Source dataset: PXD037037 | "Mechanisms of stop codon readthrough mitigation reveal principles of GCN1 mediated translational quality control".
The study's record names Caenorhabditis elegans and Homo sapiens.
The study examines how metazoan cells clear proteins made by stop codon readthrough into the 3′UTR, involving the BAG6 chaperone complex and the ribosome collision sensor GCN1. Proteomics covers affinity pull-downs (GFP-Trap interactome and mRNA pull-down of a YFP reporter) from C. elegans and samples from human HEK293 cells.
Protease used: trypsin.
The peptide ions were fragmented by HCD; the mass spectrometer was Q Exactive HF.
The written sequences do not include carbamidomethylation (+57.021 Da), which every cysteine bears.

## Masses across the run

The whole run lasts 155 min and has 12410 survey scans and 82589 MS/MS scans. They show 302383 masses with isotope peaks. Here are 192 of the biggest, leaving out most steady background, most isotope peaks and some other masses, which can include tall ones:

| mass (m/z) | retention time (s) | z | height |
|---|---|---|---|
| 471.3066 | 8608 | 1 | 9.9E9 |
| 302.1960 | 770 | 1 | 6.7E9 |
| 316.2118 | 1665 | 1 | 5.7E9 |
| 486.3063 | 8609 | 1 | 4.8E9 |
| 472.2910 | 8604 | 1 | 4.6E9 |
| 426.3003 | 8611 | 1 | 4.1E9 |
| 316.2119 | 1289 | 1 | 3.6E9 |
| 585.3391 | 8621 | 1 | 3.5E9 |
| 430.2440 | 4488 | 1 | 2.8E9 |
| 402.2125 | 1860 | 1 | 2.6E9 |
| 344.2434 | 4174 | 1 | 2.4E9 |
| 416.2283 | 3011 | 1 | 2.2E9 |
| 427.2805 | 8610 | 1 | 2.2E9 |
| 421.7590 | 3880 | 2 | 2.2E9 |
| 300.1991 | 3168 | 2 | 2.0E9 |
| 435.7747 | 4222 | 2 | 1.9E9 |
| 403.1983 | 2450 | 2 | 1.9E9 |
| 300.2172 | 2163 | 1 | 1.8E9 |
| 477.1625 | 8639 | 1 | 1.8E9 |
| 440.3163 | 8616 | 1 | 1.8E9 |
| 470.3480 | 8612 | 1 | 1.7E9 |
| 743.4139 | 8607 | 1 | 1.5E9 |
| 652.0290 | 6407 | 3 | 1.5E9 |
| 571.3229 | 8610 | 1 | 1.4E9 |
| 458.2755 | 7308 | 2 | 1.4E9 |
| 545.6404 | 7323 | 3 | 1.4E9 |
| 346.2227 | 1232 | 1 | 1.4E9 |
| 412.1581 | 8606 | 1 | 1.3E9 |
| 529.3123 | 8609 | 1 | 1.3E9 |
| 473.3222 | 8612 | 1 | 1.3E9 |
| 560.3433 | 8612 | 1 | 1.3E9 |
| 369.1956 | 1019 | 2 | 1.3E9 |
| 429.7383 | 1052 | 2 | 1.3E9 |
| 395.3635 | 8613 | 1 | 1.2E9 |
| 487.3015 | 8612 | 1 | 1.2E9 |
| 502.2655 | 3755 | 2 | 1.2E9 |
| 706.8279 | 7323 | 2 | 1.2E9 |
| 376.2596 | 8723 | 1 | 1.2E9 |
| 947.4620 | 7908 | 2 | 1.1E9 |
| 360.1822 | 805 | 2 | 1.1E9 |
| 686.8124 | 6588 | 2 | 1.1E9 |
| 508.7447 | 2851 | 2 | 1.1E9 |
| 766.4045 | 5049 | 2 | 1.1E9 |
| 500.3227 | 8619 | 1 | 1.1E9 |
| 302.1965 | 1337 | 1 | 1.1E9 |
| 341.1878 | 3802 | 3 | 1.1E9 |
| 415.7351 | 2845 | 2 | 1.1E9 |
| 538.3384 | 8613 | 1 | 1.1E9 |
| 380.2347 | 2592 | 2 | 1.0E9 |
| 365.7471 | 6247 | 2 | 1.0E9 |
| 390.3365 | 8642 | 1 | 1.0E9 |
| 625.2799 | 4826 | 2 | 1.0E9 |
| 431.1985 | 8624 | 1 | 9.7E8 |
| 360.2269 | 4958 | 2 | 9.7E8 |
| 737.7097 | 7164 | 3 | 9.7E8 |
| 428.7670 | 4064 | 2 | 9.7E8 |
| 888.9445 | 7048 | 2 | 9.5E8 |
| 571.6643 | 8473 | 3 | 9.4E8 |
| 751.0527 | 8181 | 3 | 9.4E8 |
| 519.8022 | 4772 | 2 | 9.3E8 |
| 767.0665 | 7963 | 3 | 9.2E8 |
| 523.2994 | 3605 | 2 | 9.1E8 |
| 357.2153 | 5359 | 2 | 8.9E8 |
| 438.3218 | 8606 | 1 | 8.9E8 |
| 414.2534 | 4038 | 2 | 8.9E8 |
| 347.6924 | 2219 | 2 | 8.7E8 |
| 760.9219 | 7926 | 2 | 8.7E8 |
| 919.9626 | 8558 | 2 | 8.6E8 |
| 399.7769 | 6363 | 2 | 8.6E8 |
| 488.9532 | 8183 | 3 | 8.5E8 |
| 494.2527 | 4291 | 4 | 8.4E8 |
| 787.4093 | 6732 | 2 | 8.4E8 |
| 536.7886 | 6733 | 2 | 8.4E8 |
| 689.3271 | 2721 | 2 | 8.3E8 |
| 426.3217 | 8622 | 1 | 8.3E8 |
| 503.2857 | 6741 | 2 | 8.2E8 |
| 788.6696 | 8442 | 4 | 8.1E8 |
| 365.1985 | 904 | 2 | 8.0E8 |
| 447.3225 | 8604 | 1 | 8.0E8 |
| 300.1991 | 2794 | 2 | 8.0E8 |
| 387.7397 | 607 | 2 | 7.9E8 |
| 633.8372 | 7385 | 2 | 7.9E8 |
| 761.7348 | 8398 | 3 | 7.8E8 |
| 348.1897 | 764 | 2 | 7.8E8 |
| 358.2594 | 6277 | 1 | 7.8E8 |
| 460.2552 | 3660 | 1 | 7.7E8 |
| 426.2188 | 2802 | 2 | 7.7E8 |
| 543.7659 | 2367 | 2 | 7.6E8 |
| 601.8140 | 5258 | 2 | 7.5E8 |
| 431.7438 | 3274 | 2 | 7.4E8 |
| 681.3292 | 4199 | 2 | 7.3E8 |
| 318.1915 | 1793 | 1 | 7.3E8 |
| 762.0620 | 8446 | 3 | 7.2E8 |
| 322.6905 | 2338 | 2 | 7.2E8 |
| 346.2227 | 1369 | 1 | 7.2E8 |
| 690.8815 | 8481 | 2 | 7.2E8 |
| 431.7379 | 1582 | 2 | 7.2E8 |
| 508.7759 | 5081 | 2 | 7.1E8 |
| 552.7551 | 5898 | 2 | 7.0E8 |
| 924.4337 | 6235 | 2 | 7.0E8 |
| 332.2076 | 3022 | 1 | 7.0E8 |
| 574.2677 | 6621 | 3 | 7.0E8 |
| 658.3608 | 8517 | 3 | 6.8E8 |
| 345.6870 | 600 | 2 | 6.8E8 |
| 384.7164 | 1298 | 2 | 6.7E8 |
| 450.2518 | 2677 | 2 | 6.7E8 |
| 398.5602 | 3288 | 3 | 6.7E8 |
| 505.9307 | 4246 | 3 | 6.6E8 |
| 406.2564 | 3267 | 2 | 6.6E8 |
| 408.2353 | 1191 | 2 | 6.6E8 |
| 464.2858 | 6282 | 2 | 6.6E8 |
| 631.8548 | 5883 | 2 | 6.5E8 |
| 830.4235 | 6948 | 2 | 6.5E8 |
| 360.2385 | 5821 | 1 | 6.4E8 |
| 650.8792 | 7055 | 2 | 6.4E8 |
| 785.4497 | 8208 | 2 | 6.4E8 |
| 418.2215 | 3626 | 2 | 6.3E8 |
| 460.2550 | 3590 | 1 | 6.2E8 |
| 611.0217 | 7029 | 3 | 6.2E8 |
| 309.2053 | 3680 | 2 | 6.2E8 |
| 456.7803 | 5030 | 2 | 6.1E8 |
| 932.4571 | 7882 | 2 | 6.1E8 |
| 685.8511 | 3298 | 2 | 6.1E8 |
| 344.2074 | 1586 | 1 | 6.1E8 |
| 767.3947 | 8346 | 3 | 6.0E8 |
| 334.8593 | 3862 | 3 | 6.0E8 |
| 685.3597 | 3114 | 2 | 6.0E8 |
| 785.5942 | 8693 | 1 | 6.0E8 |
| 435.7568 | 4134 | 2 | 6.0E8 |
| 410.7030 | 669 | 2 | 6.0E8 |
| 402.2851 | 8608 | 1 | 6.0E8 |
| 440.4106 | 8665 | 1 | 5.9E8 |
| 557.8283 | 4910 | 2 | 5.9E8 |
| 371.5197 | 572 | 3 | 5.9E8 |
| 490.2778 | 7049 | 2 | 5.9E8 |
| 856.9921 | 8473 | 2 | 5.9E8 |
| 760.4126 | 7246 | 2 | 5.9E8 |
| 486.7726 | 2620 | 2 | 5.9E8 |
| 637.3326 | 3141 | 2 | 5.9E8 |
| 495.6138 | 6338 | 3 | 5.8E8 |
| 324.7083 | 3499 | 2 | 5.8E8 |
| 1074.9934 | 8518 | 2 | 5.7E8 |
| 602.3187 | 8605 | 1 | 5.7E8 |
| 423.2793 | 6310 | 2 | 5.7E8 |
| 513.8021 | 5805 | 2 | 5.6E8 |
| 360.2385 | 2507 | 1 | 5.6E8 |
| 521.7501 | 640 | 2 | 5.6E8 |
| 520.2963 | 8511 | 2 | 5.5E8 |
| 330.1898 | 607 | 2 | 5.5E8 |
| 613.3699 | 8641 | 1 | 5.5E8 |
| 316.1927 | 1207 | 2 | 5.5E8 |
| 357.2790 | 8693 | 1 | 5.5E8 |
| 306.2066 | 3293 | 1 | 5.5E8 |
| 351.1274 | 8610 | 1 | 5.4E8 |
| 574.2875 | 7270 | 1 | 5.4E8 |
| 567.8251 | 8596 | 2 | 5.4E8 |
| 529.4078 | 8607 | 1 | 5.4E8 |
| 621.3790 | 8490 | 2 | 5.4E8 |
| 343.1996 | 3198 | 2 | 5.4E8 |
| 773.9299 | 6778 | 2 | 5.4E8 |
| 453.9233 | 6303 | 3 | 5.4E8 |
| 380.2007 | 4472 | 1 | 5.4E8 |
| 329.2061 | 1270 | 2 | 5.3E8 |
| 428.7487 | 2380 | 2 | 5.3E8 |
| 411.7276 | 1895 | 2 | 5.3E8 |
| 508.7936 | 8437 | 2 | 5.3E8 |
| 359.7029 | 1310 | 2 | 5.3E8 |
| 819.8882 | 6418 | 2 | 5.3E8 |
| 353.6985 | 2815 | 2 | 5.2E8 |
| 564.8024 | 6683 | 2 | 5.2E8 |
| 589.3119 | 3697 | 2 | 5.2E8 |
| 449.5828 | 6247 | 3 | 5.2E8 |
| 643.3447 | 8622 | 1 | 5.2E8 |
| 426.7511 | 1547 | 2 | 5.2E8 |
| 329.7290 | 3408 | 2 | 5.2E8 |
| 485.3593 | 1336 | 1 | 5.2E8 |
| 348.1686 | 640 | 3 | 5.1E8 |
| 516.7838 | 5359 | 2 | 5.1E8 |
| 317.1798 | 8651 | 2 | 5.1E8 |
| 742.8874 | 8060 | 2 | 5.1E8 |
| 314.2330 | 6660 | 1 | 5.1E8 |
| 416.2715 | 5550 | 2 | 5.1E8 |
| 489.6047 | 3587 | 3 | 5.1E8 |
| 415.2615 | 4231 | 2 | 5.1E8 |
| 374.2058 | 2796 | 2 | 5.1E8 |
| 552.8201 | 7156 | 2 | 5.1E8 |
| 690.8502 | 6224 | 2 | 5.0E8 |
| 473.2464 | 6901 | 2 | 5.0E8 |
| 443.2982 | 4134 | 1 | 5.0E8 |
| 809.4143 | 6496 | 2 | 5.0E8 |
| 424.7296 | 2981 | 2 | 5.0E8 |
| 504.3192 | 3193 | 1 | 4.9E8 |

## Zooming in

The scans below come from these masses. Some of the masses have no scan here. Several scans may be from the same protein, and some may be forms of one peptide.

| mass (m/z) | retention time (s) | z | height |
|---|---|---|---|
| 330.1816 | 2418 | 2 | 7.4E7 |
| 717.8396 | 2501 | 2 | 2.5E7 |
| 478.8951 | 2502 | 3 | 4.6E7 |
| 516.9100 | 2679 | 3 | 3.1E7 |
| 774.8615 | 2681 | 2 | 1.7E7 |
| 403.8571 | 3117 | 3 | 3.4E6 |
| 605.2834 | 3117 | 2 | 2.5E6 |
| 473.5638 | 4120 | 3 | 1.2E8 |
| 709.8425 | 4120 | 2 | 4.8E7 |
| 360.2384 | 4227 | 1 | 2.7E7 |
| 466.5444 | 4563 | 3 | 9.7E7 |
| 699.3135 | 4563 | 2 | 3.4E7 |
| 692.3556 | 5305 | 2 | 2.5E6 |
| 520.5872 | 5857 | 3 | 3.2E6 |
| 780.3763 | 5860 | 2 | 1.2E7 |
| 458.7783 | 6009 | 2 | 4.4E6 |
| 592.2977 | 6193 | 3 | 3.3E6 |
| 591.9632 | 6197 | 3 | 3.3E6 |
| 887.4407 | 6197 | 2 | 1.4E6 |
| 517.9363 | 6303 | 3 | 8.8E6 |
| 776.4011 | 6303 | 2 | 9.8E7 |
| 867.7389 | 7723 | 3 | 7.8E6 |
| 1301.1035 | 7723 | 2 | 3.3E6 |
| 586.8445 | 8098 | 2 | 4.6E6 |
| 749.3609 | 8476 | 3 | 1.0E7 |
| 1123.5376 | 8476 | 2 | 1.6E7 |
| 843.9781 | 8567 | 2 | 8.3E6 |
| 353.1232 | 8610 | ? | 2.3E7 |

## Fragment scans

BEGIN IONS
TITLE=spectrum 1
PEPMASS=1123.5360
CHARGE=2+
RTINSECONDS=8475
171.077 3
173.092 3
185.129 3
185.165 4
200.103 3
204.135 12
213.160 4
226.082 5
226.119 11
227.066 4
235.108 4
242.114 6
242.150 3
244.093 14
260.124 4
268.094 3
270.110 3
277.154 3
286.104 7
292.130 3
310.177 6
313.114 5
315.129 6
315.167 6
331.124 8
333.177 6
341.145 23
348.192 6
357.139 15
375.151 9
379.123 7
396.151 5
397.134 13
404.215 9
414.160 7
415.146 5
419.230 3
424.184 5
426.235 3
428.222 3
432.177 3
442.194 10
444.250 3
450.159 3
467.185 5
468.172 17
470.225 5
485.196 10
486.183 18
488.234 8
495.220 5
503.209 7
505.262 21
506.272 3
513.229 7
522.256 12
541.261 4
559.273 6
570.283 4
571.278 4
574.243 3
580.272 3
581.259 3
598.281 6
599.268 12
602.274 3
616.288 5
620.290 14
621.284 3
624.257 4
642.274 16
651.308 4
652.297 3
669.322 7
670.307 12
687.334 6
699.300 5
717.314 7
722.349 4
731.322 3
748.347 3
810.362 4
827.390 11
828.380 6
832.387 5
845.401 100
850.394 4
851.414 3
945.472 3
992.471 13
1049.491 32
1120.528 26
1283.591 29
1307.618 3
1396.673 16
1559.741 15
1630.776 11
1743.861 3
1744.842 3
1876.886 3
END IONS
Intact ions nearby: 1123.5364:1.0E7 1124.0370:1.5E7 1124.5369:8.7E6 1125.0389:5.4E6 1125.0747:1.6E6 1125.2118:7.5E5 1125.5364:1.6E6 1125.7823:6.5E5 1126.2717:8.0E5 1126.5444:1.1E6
Proposed peptides:
1. QDSTALAYLYAGFPQDTAEGK 0.99
Protein: CUB_2 domain-containing protein (irg-8, H2L0Q1)
Fragment assignments:
m/z 845.401: y8
m/z 1049.491: y10
m/z 1283.591: y12
m/z 1120.528: y11
m/z 341.145: PQD internal
m/z 505.262: y5
m/z 486.183: b5-NH3
m/z 1396.673: y13
m/z 642.274: PQDTAE internal
m/z 1559.741: y14
m/z 620.290: y6
m/z 244.093: b2
m/z 992.471: y9
m/z 670.307: b7-NH3
m/z 599.268: b6-NH3
m/z 204.135: y2
m/z 1630.776: y15
m/z 827.390: y8-H2O
m/z 226.119: PQ internal
m/z 485.196: b5-H2O
m/z 442.194: PQDT internal
m/z 375.151: DSTA internal
m/z 404.215: y4
m/z 488.234: y5-NH3
m/z 331.124: b3
m/z 503.209: b5
m/z 513.229: PQDTA internal
m/z 414.160: b4-H2O
m/z 669.322: b7-H2O
m/z 598.281: b6-H2O
m/z 242.114: STA-H2O internal
m/z 687.334: b7
m/z 828.380: y8-NH3
m/z 315.167: y3-H2O
m/z 348.192: LAY internal
m/z 333.177: y3
m/z 313.114: b3-H2O
m/z 832.387: b8-H2O
m/z 415.146: b4-NH3
m/z 226.082: b2-H2O
m/z 227.066: b2-NH3
m/z 260.124: STA internal
m/z 850.394: b8
m/z 235.108: AY internal
m/z 419.230: ALAY internal
m/z 1743.861: y16
m/z 185.129: AL internal
m/z 173.092: TA internal
m/z 432.177: b4
m/z 292.130: YAG internal
m/z 277.154: YL internal
m/z 945.472: b9-H2O
m/z 748.347: y7
m/z 731.322: y7-NH3
m/z 602.274: y6-H2O

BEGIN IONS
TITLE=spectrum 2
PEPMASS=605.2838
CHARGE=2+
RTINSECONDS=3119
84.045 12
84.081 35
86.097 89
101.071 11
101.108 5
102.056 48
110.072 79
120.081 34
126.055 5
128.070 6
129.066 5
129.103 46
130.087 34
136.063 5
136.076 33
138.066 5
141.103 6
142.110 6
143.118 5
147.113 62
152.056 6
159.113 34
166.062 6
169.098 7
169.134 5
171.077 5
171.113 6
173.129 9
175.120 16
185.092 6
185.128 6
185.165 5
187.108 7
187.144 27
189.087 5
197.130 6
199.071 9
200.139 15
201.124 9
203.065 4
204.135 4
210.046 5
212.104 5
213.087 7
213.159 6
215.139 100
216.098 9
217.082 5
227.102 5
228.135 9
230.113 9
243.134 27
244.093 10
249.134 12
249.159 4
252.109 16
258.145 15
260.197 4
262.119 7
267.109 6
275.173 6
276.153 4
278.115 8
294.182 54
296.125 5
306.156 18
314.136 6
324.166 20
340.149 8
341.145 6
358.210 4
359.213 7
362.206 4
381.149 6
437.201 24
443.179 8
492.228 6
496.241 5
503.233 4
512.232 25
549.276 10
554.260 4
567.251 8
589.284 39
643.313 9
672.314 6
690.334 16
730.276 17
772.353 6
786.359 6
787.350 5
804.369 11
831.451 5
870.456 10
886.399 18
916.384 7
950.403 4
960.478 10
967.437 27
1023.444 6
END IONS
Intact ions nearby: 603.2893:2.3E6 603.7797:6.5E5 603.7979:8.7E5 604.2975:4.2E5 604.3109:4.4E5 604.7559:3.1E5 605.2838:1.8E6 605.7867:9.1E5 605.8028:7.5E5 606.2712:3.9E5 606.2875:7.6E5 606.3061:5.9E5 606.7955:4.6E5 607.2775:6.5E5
Proposed peptides:
1. SVHNEFSDFK 0.99
Protein: CUB_2 domain-containing protein (irg-8, H2L0Q1)
Fragment assignments:
m/z 110.072: immonium H
m/z 147.113: y1
m/z 294.182: y2
m/z 102.056: immonium E
m/z 129.103: y1-H2O
m/z 84.081: immonium K-NH3
m/z 120.081: immonium F
m/z 159.113: a2
m/z 130.087: y1-NH3
m/z 512.232: y8²⁺
m/z 324.166: b3
m/z 306.156: b3-H2O
m/z 886.399: y7
m/z 84.045: immonium E-H2O
m/z 643.313: y5
m/z 567.251: b5
m/z 169.098: b2-H2O
m/z 187.108: b2
m/z 916.384: b8
m/z 381.149: HNE internal
m/z 1023.444: y8
m/z 772.353: y6
m/z 496.241: y4
m/z 101.108: immonium K
m/z 503.233: y8-H2O²⁺

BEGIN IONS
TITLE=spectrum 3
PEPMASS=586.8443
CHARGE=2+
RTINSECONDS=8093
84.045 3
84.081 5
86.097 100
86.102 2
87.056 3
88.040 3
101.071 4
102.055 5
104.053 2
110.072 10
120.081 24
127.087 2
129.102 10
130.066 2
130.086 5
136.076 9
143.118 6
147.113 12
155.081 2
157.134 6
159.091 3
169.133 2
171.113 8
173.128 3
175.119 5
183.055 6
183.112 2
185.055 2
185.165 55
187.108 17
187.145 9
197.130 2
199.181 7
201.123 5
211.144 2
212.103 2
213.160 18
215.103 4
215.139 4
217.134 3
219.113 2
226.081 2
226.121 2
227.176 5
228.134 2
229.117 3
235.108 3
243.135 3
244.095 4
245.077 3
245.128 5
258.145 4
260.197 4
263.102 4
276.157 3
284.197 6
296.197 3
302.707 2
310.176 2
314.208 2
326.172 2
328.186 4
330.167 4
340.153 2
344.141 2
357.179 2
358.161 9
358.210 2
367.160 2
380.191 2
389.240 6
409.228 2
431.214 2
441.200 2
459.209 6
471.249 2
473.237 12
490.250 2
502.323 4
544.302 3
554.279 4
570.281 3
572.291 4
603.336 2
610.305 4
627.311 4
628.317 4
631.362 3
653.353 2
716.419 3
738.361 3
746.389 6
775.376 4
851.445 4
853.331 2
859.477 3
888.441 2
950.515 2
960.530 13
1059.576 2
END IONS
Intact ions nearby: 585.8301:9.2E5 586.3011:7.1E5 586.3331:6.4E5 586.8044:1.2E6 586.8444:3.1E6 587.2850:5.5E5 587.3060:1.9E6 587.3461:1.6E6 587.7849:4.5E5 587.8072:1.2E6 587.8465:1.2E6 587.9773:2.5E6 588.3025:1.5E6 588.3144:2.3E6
Proposed peptides:
1. IVTLDELIEK 0.99
Protein: PLCXc domain-containing protein (CELE_F38E9.1, Q20177)
Fragment assignments:
m/z 86.097: immonium L/I
m/z 185.165: a2
m/z 213.160: b2
m/z 960.530: y8
m/z 147.113: y1
m/z 129.102: y1-H2O
m/z 358.161: LDE internal
m/z 187.145: TL-CO internal
m/z 199.181: LI-CO internal
m/z 746.389: y6
m/z 389.240: y3
m/z 459.209: TLDE internal
m/z 84.081: immonium K-NH3
m/z 201.123: VT internal
m/z 102.055: immonium E
m/z 130.086: y1-NH3
m/z 227.176: LI internal
m/z 258.145: y2-H2O
m/z 502.323: y4
m/z 215.139: TL internal
m/z 330.167: TLD internal
m/z 296.197: b3-H2O
m/z 859.477: y7
m/z 245.077: DE internal
m/z 276.157: y2
m/z 243.135: EL internal
m/z 229.117: LD internal
m/z 631.362: y5
m/z 84.045: immonium E-H2O
m/z 88.040: immonium D
m/z 173.128: VT-CO internal
m/z 314.208: b3
m/z 183.112: VT-H2O internal
m/z 1059.576: y9
m/z 340.153: LDE-H2O internal
m/z 197.130: TL-H2O internal
m/z 653.353: b6-H2O

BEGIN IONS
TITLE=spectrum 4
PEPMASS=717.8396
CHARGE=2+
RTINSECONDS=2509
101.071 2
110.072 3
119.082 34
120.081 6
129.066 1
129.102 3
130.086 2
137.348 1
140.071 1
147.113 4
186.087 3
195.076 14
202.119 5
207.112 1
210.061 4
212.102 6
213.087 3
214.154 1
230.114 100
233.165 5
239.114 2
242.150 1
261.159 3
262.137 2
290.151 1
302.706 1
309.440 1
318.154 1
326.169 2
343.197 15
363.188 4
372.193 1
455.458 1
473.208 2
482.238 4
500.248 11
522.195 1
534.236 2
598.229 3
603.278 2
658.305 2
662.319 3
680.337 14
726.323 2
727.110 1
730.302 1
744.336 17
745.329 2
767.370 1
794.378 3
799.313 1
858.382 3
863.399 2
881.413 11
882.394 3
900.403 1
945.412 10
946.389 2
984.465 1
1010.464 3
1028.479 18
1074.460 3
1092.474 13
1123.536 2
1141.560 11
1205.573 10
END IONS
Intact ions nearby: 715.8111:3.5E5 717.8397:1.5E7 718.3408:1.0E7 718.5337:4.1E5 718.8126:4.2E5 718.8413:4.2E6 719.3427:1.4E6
Proposed peptides:
1. TQIFSNPM[Oxidation]HTDK 0.99
Protein: CUB_2 domain-containing protein (irg-8, H2L0Q1)
Fragment assignments:
m/z 230.114: b2
m/z 1028.479: y9-CH4SO
m/z 744.336: y6
m/z 343.197: b3
m/z 680.337: y6-CH4SO
m/z 1092.474: y9
m/z 1141.560: y10-CH4SO
m/z 500.248: y4
m/z 881.413: y8-CH4SO
m/z 945.412: y8
m/z 1205.573: y10
m/z 120.081: immonium F
m/z 212.102: b2-H2O
m/z 202.119: a2
m/z 233.165: IF-CO internal
m/z 363.188: y3
m/z 482.238: y4-H2O
m/z 147.113: y1
m/z 213.087: b2-NH3
m/z 129.102: y1-H2O
m/z 598.229: PM[Oxidation]HTD internal
m/z 794.378: y7-CH4SO
m/z 261.159: IF internal
m/z 1074.460: y9-H2O
m/z 858.382: y7
m/z 110.072: immonium H
m/z 726.323: y6-H2O
m/z 262.137: y2
m/z 130.086: y1-NH3
m/z 101.071: immonium Q
m/z 658.305: y11-H2O²⁺
m/z 473.208: y8²⁺
m/z 603.278: y10²⁺
m/z 326.169: b3-NH3
m/z 239.114: HT internal
m/z 214.154: QI-CO internal
m/z 242.150: QI internal

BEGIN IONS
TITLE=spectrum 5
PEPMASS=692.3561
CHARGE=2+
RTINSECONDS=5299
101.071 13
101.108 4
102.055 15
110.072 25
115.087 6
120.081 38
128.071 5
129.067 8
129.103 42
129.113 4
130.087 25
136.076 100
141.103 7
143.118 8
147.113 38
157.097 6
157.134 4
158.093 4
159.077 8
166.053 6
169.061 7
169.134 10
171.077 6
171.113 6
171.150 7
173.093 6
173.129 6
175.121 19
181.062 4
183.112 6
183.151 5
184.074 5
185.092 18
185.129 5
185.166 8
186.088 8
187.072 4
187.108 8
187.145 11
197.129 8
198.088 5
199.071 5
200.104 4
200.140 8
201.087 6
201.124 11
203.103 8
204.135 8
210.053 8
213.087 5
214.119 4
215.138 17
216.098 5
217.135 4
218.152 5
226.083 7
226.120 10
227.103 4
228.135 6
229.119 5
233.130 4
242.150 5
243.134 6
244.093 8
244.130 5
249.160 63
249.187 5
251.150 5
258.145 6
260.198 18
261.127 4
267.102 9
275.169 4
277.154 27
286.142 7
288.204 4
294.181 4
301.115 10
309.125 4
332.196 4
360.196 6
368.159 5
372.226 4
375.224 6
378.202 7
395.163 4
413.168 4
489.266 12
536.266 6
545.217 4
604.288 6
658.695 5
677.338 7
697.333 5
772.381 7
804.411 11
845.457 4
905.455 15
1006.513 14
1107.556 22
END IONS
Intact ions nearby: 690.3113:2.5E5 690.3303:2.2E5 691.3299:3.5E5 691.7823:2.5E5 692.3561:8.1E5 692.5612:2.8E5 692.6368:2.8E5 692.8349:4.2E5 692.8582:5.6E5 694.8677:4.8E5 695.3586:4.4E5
Proposed peptides:
1. YLTTTLSDNDLK 0.99
Protein: CUB_2 domain-containing protein (irg-8, H2L0Q1)
Fragment assignments:
m/z 136.076: immonium Y
m/z 249.160: a2
m/z 129.103: y1-H2O
m/z 147.113: y1
m/z 277.154: b2
m/z 130.087: y1-NH3
m/z 1107.556: y10
m/z 260.198: y2
m/z 905.455: y8
m/z 1006.513: y9
m/z 489.266: y4
m/z 804.411: y7
m/z 378.202: b3
m/z 360.196: b3-H2O
m/z 604.288: y5
m/z 375.224: y3
m/z 101.108: immonium K

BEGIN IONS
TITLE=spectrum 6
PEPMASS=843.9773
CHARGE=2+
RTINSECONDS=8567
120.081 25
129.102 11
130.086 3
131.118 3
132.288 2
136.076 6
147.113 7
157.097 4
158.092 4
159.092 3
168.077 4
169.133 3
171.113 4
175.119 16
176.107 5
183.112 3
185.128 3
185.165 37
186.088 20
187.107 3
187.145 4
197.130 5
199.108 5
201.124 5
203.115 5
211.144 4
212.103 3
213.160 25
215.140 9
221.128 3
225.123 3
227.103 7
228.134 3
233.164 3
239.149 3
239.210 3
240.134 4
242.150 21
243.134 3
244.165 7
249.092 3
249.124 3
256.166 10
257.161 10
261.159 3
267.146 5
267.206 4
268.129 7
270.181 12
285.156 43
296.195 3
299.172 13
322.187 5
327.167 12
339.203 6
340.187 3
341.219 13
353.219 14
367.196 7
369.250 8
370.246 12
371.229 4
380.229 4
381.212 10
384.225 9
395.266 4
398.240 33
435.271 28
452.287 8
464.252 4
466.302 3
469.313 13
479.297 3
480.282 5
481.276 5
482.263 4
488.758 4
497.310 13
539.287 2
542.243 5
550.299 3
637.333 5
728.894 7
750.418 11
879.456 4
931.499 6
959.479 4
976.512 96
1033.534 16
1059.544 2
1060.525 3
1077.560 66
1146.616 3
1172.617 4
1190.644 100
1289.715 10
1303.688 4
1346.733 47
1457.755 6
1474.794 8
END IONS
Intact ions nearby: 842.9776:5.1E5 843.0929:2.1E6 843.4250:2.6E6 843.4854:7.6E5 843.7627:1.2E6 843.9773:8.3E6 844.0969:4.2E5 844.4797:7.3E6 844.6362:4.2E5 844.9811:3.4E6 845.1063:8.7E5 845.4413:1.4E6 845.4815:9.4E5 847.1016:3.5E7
Proposed peptides:
1. VLQGVITPELSDIFR 0.99
Protein: PLCXc domain-containing protein (CELE_F38E9.1, Q20177)
Fragment assignments:
m/z 1190.644: y10
m/z 976.512: y8
m/z 1077.560: y9
m/z 1346.733: y12
m/z 285.156: QGV internal
m/z 185.165: a2
m/z 398.240: b4
m/z 435.271: y3
m/z 120.081: immonium F
m/z 213.160: b2
m/z 242.150: LQ internal
m/z 186.088: QG internal
m/z 175.119: y1
m/z 341.219: b3
m/z 469.313: a5
m/z 497.310: b5
m/z 299.172: LQG internal
m/z 270.181: GVI internal
m/z 370.246: a4
m/z 750.418: y6
m/z 129.102: GV-CO internal
m/z 1289.715: y11
m/z 381.212: b4-NH3
m/z 215.140: IT internal
m/z 1474.794: y13
m/z 227.103: PE internal
m/z 728.894: y13-H2O²⁺
m/z 1457.755: y13-NH3
m/z 197.130: IT-H2O internal
m/z 637.333: y5
m/z 322.187: y2
m/z 480.282: b5-NH3
m/z 199.108: TP internal
m/z 542.243: PELSD internal
m/z 201.124: LS internal
m/z 187.145: IT-CO internal
m/z 380.229: b4-H2O
m/z 371.229: GVIT internal
m/z 488.758: y8²⁺
m/z 157.097: GV internal
m/z 879.456: y7
m/z 959.479: y8-NH3
m/z 171.113: TP-CO internal
m/z 158.092: y1-NH3
m/z 340.187: PEL internal
m/z 550.299: y4
m/z 233.164: IF-CO internal
m/z 225.123: EL-H2O internal
m/z 1060.525: y9-NH3
m/z 243.134: EL internal
m/z 261.159: IF internal
m/z 479.297: b5-H2O
m/z 183.112: LS-H2O internal
m/z 1059.544: y9-H2O
m/z 539.287: y9²⁺

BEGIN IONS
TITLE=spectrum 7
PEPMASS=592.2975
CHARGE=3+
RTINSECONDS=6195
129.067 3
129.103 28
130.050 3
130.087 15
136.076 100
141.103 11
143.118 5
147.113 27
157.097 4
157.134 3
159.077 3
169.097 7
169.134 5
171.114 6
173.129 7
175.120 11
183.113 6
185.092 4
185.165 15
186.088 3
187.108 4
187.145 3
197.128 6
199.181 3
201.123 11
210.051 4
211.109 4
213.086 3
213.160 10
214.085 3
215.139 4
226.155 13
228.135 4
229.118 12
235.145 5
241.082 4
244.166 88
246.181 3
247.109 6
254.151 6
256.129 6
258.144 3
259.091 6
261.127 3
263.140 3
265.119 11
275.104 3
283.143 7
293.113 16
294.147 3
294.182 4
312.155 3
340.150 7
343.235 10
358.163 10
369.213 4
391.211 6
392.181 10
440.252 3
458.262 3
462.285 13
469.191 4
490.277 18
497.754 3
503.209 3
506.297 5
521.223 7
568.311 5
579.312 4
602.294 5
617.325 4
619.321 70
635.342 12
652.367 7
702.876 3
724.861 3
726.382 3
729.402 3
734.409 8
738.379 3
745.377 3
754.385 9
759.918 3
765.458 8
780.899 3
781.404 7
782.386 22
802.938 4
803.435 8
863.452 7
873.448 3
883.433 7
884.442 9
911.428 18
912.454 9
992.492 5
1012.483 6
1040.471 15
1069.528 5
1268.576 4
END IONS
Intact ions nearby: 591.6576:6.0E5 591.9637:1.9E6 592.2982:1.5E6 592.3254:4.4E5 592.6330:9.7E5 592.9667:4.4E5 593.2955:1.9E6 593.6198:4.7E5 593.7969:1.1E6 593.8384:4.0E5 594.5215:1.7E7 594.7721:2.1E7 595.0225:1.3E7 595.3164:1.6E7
Proposed peptides:
1. RFSVEYEEVEYVPK via the M+1 peak 0.99
Protein: Chromatin target of PRMT1 protein C-terminal domain-containing protein (CELE_Y92H12BR.2, Q9BPN9)
Fragment assignments:
m/z 136.076: immonium Y
m/z 244.166: y2
m/z 619.321: b5
m/z 129.103: y1-H2O
m/z 147.113: y1
m/z 782.386: b6
m/z 911.428: b7
m/z 490.277: b4
m/z 293.113: EY internal
m/z 130.087: y1-NH3
m/z 1040.471: b8
m/z 226.155: y2-H2O
m/z 462.285: a4
m/z 229.118: VE internal
m/z 635.342: y5
m/z 265.119: EY-CO internal
m/z 201.123: VE-CO internal
m/z 343.235: y3
m/z 358.163: EEV internal
m/z 392.181: VEY internal
m/z 754.385: a6
m/z 884.442: a7 isotope
m/z 734.409: y6
m/z 169.097: SV-H2O internal
m/z 863.452: y7
m/z 340.150: EEV-H2O internal
m/z 521.223: VEYE internal
m/z 883.433: a7
m/z 259.091: EE internal
m/z 391.211: b3
m/z 197.128: VP internal
m/z 506.297: y4
m/z 169.134: VP-CO internal
m/z 235.145: YV-CO internal
m/z 992.492: y8
m/z 602.294: b5-NH3
m/z 241.082: EE-H2O internal
m/z 187.108: SV internal
m/z 617.325: y5-H2O
m/z 211.109: VE-H2O internal
m/z 1268.576: b10
m/z 275.104: EY-H2O internal
m/z 263.140: YV internal

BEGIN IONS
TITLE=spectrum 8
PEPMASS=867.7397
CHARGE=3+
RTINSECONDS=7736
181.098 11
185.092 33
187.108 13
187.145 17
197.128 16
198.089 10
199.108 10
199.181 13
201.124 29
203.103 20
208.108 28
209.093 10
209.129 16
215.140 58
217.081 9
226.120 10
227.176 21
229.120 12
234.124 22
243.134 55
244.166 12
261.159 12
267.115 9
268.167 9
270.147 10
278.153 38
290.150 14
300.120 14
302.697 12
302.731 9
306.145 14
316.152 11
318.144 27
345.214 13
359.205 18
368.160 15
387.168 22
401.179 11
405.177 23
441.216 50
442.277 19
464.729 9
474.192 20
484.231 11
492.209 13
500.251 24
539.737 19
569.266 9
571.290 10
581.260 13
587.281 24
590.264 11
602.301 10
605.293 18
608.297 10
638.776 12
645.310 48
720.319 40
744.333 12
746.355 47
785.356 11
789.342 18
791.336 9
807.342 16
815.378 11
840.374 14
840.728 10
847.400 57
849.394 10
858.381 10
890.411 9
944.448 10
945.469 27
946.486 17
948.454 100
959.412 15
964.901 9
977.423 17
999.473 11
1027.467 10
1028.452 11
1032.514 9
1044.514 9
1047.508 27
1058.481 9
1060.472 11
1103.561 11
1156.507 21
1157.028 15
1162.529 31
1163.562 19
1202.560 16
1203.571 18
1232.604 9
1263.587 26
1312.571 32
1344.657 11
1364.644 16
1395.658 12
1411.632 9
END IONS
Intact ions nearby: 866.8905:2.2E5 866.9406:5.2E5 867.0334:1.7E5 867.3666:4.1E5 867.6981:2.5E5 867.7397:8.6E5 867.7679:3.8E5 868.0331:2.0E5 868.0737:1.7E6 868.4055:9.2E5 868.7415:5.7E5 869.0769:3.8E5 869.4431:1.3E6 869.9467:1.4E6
Proposed peptides:
1. IEPGYSSIDSSTTTDVTTTGFYMK 0.90
Protein: CUB_2 domain-containing protein (irg-8, H2L0Q1)
Fragment assignments:
m/z 948.454: y8
m/z 215.140: a2
m/z 847.400: y7
m/z 243.134: b2
m/z 441.216: y3
m/z 645.310: y5
m/z 746.355: y6
m/z 278.153: y2
m/z 1162.529: y10
m/z 1047.508: y9
m/z 318.144: PGY internal
m/z 1263.587: y11
m/z 405.177: PGYS internal
m/z 605.293: PGYSSI internal
m/z 1364.644: y12
m/z 368.160: GFY internal
m/z 306.145: TGF internal
m/z 492.209: PGYSS internal
m/z 316.152: SID internal
m/z 944.448: b9-H2O

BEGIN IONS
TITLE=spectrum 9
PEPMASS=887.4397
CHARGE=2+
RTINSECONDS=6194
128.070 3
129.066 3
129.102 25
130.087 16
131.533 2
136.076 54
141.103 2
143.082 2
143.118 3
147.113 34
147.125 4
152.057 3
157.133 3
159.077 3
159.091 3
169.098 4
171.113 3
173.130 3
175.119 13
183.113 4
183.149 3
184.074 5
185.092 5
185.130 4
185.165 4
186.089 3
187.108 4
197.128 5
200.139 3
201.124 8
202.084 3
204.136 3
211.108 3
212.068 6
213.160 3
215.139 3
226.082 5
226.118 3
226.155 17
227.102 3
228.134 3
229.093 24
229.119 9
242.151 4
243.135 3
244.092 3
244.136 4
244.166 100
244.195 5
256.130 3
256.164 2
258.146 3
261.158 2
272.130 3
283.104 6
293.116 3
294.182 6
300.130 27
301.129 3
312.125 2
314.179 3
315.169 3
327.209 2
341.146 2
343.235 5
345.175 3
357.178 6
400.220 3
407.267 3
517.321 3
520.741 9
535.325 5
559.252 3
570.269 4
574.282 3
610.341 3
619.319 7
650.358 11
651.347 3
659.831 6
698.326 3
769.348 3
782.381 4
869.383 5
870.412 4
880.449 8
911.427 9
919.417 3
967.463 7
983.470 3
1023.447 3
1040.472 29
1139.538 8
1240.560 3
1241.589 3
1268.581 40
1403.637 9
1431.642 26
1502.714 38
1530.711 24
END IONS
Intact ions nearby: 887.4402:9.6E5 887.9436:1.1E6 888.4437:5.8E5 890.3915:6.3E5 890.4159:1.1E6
Proposed peptides:
1. RFSVEYEEVEYVPK 0.99
Protein: Chromatin target of PRMT1 protein C-terminal domain-containing protein (CELE_Y92H12BR.2, Q9BPN9)
Fragment assignments:
m/z 244.166: y2
m/z 136.076: immonium Y
m/z 1268.581: b10
m/z 1502.714: a12
m/z 147.113: y1
m/z 1040.472: b8
m/z 1431.642: b11
m/z 129.102: y1-H2O
m/z 1530.711: b12
m/z 226.155: y2-H2O
m/z 130.087: y1-NH3
m/z 229.119: VE internal
m/z 520.741: b8²⁺
m/z 911.427: b7
m/z 1139.538: b9
m/z 201.124: VE-CO internal
m/z 619.319: b5
m/z 343.235: y3
m/z 197.128: VP internal
m/z 169.098: SV-H2O internal
m/z 782.381: b6
m/z 187.108: SV internal
m/z 570.269: b9²⁺
m/z 293.116: EY internal
m/z 1023.447: b8-NH3
m/z 211.108: VE-H2O internal

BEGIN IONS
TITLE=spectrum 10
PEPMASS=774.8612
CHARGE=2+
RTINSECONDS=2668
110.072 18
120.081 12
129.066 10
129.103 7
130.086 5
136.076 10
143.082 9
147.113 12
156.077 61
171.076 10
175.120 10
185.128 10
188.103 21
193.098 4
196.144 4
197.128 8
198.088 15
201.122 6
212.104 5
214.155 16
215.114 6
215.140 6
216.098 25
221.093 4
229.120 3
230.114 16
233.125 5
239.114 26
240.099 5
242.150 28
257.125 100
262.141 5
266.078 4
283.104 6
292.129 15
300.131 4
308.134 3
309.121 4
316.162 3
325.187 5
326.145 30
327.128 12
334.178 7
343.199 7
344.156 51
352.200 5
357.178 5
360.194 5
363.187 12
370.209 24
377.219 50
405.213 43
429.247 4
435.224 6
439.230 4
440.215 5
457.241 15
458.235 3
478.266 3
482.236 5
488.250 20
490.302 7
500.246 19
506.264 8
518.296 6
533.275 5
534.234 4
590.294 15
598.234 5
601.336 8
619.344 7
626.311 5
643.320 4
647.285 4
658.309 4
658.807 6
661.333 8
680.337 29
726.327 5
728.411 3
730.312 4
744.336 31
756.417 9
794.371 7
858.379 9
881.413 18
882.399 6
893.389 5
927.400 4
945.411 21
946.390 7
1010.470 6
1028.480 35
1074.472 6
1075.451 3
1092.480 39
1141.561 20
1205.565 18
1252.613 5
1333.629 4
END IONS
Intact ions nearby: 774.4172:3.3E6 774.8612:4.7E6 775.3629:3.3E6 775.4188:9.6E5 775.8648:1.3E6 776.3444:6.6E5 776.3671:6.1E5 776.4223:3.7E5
Compared with scan 4, the neutral mass is about 114.04 Da heavier. Recurring here: that scan's y2, y3, y4, y6, y7, y8, y9 and y10. Moved by the same mass: that scan's b2 to 344.156 (b3 here), b3 to 457.241 (b4 here).
Proposed peptides:
1. NTQIFSNPM[Oxidation]HTDK 0.99
Protein: CUB_2 domain-containing protein (irg-8, H2L0Q1)
Fragment assignments:
m/z 344.156: b3
m/z 1092.480: y9
m/z 1028.480: y9-CH4SO
m/z 744.336: y6
m/z 326.145: b3-H2O
m/z 680.337: y6-CH4SO
m/z 216.098: b2
m/z 188.103: a2
m/z 945.411: y8
m/z 1141.561: y10-CH4SO
m/z 500.246: y4
m/z 110.072: immonium H
m/z 881.413: y8-CH4SO
m/z 1205.565: y10
m/z 457.241: b4
m/z 198.088: b2-H2O
m/z 327.128: b3-NH3
m/z 147.113: y1
m/z 120.081: immonium F
m/z 363.187: y3
m/z 858.379: y7
m/z 129.103: y1-H2O
m/z 343.199: TQI internal
m/z 658.807: y11-NH3²⁺
m/z 1074.472: y9-H2O
m/z 325.187: TQI-H2O internal
m/z 482.236: y4-H2O
m/z 440.215: b4-NH3
m/z 598.234: PM[Oxidation]HTD internal
m/z 726.327: y6-H2O
m/z 130.086: y1-NH3
m/z 262.141: y2
m/z 647.285: y5
m/z 658.309: y11-H2O²⁺
m/z 1333.629: y11
m/z 927.400: y8-H2O
m/z 429.247: a4
m/z 439.230: b4-H2O
m/z 316.162: a3
m/z 1075.451: y9-NH3

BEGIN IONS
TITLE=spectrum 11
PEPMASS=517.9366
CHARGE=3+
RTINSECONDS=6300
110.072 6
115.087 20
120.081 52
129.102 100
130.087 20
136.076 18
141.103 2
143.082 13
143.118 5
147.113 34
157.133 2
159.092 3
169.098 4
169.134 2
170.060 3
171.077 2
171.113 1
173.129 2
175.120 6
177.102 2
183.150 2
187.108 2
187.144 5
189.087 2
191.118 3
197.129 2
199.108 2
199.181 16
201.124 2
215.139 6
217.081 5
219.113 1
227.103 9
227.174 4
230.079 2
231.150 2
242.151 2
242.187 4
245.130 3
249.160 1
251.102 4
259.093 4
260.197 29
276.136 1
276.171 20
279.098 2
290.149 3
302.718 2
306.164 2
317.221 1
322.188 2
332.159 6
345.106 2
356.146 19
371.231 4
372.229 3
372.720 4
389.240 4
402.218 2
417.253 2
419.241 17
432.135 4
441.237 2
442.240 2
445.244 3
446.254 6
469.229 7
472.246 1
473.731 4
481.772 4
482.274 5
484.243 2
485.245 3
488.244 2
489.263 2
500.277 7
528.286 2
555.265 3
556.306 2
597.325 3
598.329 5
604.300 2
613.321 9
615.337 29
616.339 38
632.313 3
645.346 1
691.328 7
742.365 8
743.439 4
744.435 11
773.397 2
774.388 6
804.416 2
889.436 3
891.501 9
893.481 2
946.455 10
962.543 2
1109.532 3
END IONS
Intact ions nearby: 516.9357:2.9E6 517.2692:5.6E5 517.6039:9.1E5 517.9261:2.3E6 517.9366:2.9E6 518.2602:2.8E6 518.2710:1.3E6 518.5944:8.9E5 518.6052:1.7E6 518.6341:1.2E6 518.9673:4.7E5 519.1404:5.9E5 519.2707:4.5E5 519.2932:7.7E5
Relative to scan 5, the neutral mass is about 168.09 Da heavier. Recurring here: that scan's y1, y2, y4, y5 and y7. Moved by the same mass: that scan's b2 to 445.244 (b4 here).
Proposed peptides:
1. PAYLTTTLSDNDLK 0.99
Protein: CUB_2 domain-containing protein (irg-8, H2L0Q1)
Fragment assignments:
m/z 129.102: y1-H2O
m/z 147.113: y1
m/z 260.197: y2
m/z 130.087: y1-NH3
m/z 136.076: immonium Y
m/z 691.328: y6
m/z 332.159: b3
m/z 169.098: b2
m/z 242.187: y2-H2O
m/z 445.244: b4
m/z 604.300: y5
m/z 141.103: a2
m/z 489.263: y4
m/z 528.286: b5-H2O
m/z 804.416: y7
m/z 417.253: a4
m/z 472.246: y4-NH3

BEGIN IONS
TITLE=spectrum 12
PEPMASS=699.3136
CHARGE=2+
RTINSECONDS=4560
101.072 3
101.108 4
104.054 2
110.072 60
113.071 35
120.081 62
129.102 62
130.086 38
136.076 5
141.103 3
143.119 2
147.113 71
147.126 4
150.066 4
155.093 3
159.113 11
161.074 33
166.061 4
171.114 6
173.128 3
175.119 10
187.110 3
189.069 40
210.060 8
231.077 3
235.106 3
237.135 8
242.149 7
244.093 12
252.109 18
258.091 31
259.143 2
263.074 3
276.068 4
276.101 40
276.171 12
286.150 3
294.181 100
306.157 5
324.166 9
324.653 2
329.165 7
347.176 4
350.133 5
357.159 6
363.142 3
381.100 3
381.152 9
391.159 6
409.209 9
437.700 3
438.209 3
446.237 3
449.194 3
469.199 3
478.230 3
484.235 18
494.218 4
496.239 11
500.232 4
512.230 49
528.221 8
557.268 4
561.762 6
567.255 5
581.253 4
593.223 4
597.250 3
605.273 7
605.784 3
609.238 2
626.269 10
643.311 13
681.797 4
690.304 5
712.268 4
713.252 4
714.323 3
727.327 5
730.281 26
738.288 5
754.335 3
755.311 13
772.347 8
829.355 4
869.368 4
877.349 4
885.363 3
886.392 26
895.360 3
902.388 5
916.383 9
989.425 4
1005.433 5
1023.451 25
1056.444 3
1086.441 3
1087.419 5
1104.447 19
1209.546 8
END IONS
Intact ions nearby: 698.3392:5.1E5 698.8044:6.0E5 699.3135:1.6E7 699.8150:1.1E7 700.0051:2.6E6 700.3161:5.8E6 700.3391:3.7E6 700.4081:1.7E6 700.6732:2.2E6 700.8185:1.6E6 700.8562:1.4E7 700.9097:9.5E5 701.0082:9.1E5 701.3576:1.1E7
Against scan 2, this peptide measures about 188.06 Da heavier. The peaks in common include that scan's y1, y2, y4, y5, y6, y7 and y8. Moved by the same mass: scan 2's b3 to 512.230 (b5 here), b5 to 755.311 (b7 here), b8 to 1104.447 (b10 here).
Proposed peptides:
1. GMSVHNEFSDFK 0.99
Protein: CUB_2 domain-containing protein (irg-8, H2L0Q1)
Fragment assignments:
m/z 294.181: y2
m/z 147.113: y1
m/z 120.081: immonium F
m/z 129.102: y1-H2O
m/z 110.072: immonium H
m/z 512.230: b5
m/z 276.101: b3
m/z 189.069: b2
m/z 130.086: y1-NH3
m/z 161.074: a2
m/z 258.091: b3-H2O
m/z 886.392: y7
m/z 1023.451: y8
m/z 1104.447: b10
m/z 252.109: HN internal
m/z 484.235: a5
m/z 643.311: y5
m/z 755.311: b7
m/z 276.171: y2-H2O
m/z 244.093: NE internal
m/z 159.113: SV-CO internal
m/z 496.239: y4
m/z 626.269: b6
m/z 324.166: SVH internal
m/z 409.209: y3
m/z 381.152: HNE internal
m/z 772.347: y6
m/z 1209.546: y10
m/z 237.135: VH internal
m/z 528.221: HNEF internal
m/z 605.273: y10²⁺
m/z 357.159: b4-H2O
m/z 561.762: y9²⁺
m/z 391.159: NEF internal
m/z 738.288: b7-NH3
m/z 350.133: FSD internal
m/z 902.388: b8
m/z 1087.419: b10-NH3
m/z 690.304: precursor-H2O²⁺
m/z 306.157: SVH-H2O internal
m/z 1005.433: y8-H2O
m/z 869.368: y7-NH3
m/z 989.425: b9
m/z 494.218: b5-H2O
m/z 101.108: immonium K
m/z 478.230: y4-H2O
m/z 754.335: y6-H2O
m/z 187.110: SV internal
m/z 885.363: b8-NH3
m/z 235.106: FS internal
m/z 363.142: HNE-H2O internal
m/z 1086.441: b10-H2O
m/z 438.209: SVHN internal
m/z 104.054: immonium M
m/z 609.238: b6-NH3

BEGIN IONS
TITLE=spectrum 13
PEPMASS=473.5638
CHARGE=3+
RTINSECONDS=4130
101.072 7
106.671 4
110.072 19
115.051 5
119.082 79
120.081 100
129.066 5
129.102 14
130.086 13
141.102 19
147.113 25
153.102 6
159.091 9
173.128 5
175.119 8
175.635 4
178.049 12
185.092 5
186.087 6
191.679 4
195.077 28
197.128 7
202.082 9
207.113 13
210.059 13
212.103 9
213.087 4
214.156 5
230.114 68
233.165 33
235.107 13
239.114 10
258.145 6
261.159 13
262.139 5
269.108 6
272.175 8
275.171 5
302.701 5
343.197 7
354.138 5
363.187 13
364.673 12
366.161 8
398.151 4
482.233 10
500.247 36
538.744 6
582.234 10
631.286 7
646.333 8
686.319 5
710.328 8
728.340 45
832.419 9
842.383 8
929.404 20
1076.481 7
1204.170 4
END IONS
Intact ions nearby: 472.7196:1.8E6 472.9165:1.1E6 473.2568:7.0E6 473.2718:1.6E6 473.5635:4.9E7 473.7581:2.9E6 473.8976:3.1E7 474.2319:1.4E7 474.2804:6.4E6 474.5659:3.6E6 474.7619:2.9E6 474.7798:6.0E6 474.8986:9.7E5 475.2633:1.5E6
Compared with scan 4, this peptide measures about 16.00 Da lighter. The peaks in common include that scan's b2, b3, y1, y2, y3 and y4. Moved by the same mass: that scan's y6 to 728.340, y7 to 842.383, y8 to 929.404, y9 to 1076.481.
Proposed peptides:
1. TQIFSNPMHTDK 0.99
Protein: CUB_2 domain-containing protein (irg-8, H2L0Q1)
Fragment assignments:
m/z 120.081: immonium F
m/z 230.114: b2
m/z 728.340: y6
m/z 500.247: y4
m/z 233.165: IF-CO internal
m/z 147.113: y1
m/z 929.404: y8
m/z 110.072: immonium H
m/z 129.102: y1-H2O
m/z 261.159: IF internal
m/z 207.113: FS-CO internal
m/z 363.187: y3
m/z 235.107: FS internal
m/z 130.086: y1-NH3
m/z 364.673: y6²⁺
m/z 482.233: y4-H2O
m/z 239.114: HT internal
m/z 582.234: PMHTD internal
m/z 212.103: b2-H2O
m/z 202.082: SN internal
m/z 366.161: PMH internal
m/z 842.383: y7
m/z 710.328: y6-H2O
m/z 631.286: y5
m/z 343.197: b3
m/z 101.072: immonium Q
m/z 1076.481: y9
m/z 269.108: MH internal
m/z 538.744: y9²⁺
m/z 262.139: y2
m/z 354.138: HTD internal
m/z 213.087: b2-NH3

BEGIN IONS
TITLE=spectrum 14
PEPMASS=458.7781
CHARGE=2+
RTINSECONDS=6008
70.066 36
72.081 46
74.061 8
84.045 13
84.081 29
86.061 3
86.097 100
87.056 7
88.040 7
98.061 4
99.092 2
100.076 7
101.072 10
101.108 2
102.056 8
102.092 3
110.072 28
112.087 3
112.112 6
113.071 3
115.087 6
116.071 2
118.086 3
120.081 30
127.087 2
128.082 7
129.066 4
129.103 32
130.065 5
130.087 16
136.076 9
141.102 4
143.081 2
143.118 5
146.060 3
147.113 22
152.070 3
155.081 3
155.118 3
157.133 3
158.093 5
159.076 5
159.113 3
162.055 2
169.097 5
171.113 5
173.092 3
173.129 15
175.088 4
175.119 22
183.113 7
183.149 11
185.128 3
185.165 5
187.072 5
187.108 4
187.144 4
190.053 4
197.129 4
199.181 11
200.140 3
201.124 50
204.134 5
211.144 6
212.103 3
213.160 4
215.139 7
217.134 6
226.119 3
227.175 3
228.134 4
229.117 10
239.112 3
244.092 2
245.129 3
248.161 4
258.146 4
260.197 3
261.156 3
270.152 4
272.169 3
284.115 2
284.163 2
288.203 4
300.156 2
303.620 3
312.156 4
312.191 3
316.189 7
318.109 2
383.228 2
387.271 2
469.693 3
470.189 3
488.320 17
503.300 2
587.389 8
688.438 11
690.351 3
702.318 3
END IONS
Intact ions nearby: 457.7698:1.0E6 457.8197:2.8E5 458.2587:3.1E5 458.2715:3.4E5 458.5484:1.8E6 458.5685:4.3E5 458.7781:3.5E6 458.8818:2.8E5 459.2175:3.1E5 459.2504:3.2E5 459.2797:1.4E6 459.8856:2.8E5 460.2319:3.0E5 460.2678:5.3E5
Proposed peptides:
1. DLTVTVLR 0.98
Protein: tRNA (guanine(26)-N(2))-dimethyltransferase (trm-1, Q23270)
Fragment assignments:
m/z 86.097: immonium L/I
m/z 201.124: a2
m/z 72.081: immonium V
m/z 175.119: y1
m/z 488.320: y4
m/z 688.438: y6
m/z 229.117: b2
m/z 587.389: y5
m/z 74.061: immonium T
m/z 88.040: a1
m/z 158.093: y1-NH3
m/z 288.203: y2
m/z 312.156: b3-H2O
m/z 112.087: immonium R-NH3
m/z 387.271: y3

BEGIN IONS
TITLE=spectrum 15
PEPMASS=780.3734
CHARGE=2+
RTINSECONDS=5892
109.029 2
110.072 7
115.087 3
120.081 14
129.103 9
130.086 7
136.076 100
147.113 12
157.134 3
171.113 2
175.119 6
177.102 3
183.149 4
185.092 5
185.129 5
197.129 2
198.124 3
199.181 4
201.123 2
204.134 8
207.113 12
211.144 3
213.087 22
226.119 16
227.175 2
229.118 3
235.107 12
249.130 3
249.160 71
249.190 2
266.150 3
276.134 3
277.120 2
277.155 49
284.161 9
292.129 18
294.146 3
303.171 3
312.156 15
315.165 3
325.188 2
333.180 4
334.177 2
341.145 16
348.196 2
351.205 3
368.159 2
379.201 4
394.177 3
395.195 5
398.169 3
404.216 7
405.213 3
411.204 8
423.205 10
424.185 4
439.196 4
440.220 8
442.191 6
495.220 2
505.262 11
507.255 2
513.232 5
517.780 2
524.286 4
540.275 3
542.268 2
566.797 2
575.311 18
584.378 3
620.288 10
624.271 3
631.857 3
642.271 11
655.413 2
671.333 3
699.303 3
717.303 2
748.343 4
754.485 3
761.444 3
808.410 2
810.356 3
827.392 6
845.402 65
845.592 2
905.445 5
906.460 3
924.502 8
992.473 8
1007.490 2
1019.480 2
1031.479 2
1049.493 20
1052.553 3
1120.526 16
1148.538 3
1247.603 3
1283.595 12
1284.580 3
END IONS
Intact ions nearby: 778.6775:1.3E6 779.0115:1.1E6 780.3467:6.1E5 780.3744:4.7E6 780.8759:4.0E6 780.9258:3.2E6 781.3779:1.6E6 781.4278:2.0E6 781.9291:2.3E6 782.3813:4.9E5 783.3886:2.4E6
Against scan 1, the neutral mass is about 686.33 Da lighter. The peaks in common include scan 1's y5, y6, y7, y8, y9, y10, y11 and y12.
Proposed peptides:
1. YLYAGFPQDTAEGK 0.99
Protein: CUB_2 domain-containing protein (irg-8, H2L0Q1)
Fragment assignments:
m/z 136.076: immonium Y
m/z 249.160: a2
m/z 845.402: y8
m/z 277.155: b2
m/z 1049.493: y10
m/z 292.129: YAG internal
m/z 1120.526: y11
m/z 226.119: PQ internal
m/z 341.145: PQD internal
m/z 120.081: immonium F
m/z 235.107: YA internal
m/z 1283.595: y12
m/z 207.113: YA-CO internal
m/z 147.113: y1
m/z 505.262: y5
m/z 642.271: PQDTAE internal
m/z 620.288: y6
m/z 423.205: y8²⁺
m/z 129.103: y1-H2O
m/z 440.220: b3
m/z 992.473: y9
m/z 204.134: y2
m/z 130.086: y1-NH3
m/z 404.216: y4
m/z 442.191: PQDT internal
m/z 827.392: y8-H2O
m/z 513.232: PQDTA internal
m/z 333.180: y3
m/z 439.196: YAGF internal
m/z 748.343: y7
m/z 315.165: y3-H2O
m/z 276.134: AGF internal
m/z 405.213: LYAG internal
m/z 198.124: PQ-CO internal
m/z 1031.479: y10-H2O

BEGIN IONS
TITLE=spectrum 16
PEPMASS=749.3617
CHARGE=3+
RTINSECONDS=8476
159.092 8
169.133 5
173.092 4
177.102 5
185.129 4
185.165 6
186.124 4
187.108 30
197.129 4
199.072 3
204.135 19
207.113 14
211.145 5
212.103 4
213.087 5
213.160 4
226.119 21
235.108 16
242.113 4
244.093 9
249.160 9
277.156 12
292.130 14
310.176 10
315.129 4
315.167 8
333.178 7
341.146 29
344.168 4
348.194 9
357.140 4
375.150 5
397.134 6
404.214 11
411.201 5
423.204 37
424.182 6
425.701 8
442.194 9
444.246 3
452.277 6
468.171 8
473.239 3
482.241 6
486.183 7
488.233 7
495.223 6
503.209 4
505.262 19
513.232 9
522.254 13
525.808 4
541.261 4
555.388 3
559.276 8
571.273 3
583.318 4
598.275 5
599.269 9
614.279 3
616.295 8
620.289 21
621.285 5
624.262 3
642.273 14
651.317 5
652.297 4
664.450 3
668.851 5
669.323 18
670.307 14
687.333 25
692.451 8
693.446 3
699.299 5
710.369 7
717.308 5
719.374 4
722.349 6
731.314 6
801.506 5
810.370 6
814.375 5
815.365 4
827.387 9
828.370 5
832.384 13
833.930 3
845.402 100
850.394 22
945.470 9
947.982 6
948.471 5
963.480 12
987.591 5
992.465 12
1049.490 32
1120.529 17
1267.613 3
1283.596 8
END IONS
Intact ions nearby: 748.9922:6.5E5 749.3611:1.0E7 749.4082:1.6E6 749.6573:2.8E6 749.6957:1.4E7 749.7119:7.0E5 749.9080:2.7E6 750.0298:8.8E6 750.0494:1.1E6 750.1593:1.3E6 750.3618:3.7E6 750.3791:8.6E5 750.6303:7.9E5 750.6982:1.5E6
Same neutral mass as scan 1, at another charge and at about the same time. Shared peaks include scan 1's y4, y5, y6, y8, y9, y10, y11 and y12.
Proposed peptides:
1. QDSTALAYLYAGFPQDTAEGK 0.99
Protein: CUB_2 domain-containing protein (irg-8, H2L0Q1)
Fragment assignments:
m/z 845.402: y8
m/z 423.204: y8²⁺
m/z 1049.490: y10
m/z 187.108: y2-NH3
m/z 341.146: PQD internal
m/z 687.333: b7
m/z 850.394: b8
m/z 620.289: y6
m/z 226.119: PQ internal
m/z 505.262: y5
m/z 204.135: y2
m/z 669.323: b7-H2O
m/z 1120.529: y11
m/z 235.108: AY internal
m/z 670.307: b7-NH3
m/z 642.273: PQDTAE internal
m/z 207.113: AY-CO internal
m/z 292.130: YAG internal
m/z 832.384: b8-H2O
m/z 963.480: b9
m/z 277.156: YL internal
m/z 992.465: y9
m/z 404.214: y4
m/z 442.194: PQDT internal
m/z 249.160: YL-CO internal
m/z 599.269: b6-NH3
m/z 244.093: b2
m/z 348.194: LAY internal
m/z 945.470: b9-H2O
m/z 827.387: y8-H2O
m/z 513.232: PQDTA internal
m/z 1283.596: y12
m/z 616.295: b6
m/z 315.167: y3-H2O
m/z 488.233: y5-NH3
m/z 333.178: y3
m/z 486.183: b5-NH3
m/z 828.370: y8-NH3
m/z 375.150: DSTA internal
m/z 503.209: b5
m/z 185.129: AL internal
m/z 173.092: TA internal
m/z 186.124: y2-H2O

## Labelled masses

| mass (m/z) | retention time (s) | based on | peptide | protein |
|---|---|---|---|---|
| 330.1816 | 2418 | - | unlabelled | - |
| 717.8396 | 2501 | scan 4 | TQIFSNPM[Oxidation]HTDK | irg-8 |
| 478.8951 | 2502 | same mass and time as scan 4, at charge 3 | TQIFSNPM[Oxidation]HTDK | irg-8 |
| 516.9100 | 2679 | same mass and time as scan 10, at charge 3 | NTQIFSNPM[Oxidation]HTDK | irg-8 |
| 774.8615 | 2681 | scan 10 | NTQIFSNPM[Oxidation]HTDK | irg-8 |
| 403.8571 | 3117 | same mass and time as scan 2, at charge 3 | SVHNEFSDFK | irg-8 |
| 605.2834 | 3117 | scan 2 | SVHNEFSDFK | irg-8 |
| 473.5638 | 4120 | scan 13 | TQIFSNPMHTDK | irg-8 |
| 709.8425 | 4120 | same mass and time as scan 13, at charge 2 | TQIFSNPMHTDK | irg-8 |
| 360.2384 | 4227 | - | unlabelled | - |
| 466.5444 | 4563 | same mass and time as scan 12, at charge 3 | GMSVHNEFSDFK | irg-8 |
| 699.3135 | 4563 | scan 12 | GMSVHNEFSDFK | irg-8 |
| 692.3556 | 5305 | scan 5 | YLTTTLSDNDLK | irg-8 |
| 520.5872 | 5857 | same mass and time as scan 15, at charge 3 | YLYAGFPQDTAEGK | irg-8 |
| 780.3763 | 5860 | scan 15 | YLYAGFPQDTAEGK | irg-8 |
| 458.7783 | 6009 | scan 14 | DLTVTVLR | trm-1 |
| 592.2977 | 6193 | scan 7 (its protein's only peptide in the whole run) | RFSVEYEEVEYVPK via the M+1 peak | Chromatin target of PRMT1 protein C-terminal domain-containing protein (Q9BPN9) (rests on one peptide) |
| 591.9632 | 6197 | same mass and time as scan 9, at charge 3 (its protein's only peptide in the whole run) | RFSVEYEEVEYVPK | Chromatin target of PRMT1 protein C-terminal domain-containing protein (Q9BPN9) (rests on one peptide) |
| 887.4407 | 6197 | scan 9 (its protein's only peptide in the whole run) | RFSVEYEEVEYVPK | Chromatin target of PRMT1 protein C-terminal domain-containing protein (Q9BPN9) (rests on one peptide) |
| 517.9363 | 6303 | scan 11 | PAYLTTTLSDNDLK | irg-8 |
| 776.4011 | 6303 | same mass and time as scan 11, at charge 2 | PAYLTTTLSDNDLK | irg-8 |
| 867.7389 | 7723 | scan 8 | IEPGYSSIDSSTTTDVTTTGFYMK | irg-8 |
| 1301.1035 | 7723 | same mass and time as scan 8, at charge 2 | IEPGYSSIDSSTTTDVTTTGFYMK | irg-8 |
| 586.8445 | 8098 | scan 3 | IVTLDELIEK | PLCXc domain-containing protein (Q20177) |
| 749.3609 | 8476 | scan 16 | QDSTALAYLYAGFPQDTAEGK | irg-8 |
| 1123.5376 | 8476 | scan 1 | QDSTALAYLYAGFPQDTAEGK | irg-8 |
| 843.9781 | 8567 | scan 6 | VLQGVITPELSDIFR | PLCXc domain-containing protein (Q20177) |
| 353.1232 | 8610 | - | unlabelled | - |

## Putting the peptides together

- Scans 1, 2, 4, 5, 8, 10, 11, 12, 13, 15 and 16: 9 peptides of CUB_2 domain-containing protein (irg-8, H2L0Q1). These scans cover residues 30-41, 95-108, 172-205 and 235-258 of its 386 residues.
- Scans 3 and 6: 2 peptides of PLCXc domain-containing protein (CELE_F38E9.1, Q20177). These scans cover residues 186-195 and 250-264 of its 569 residues.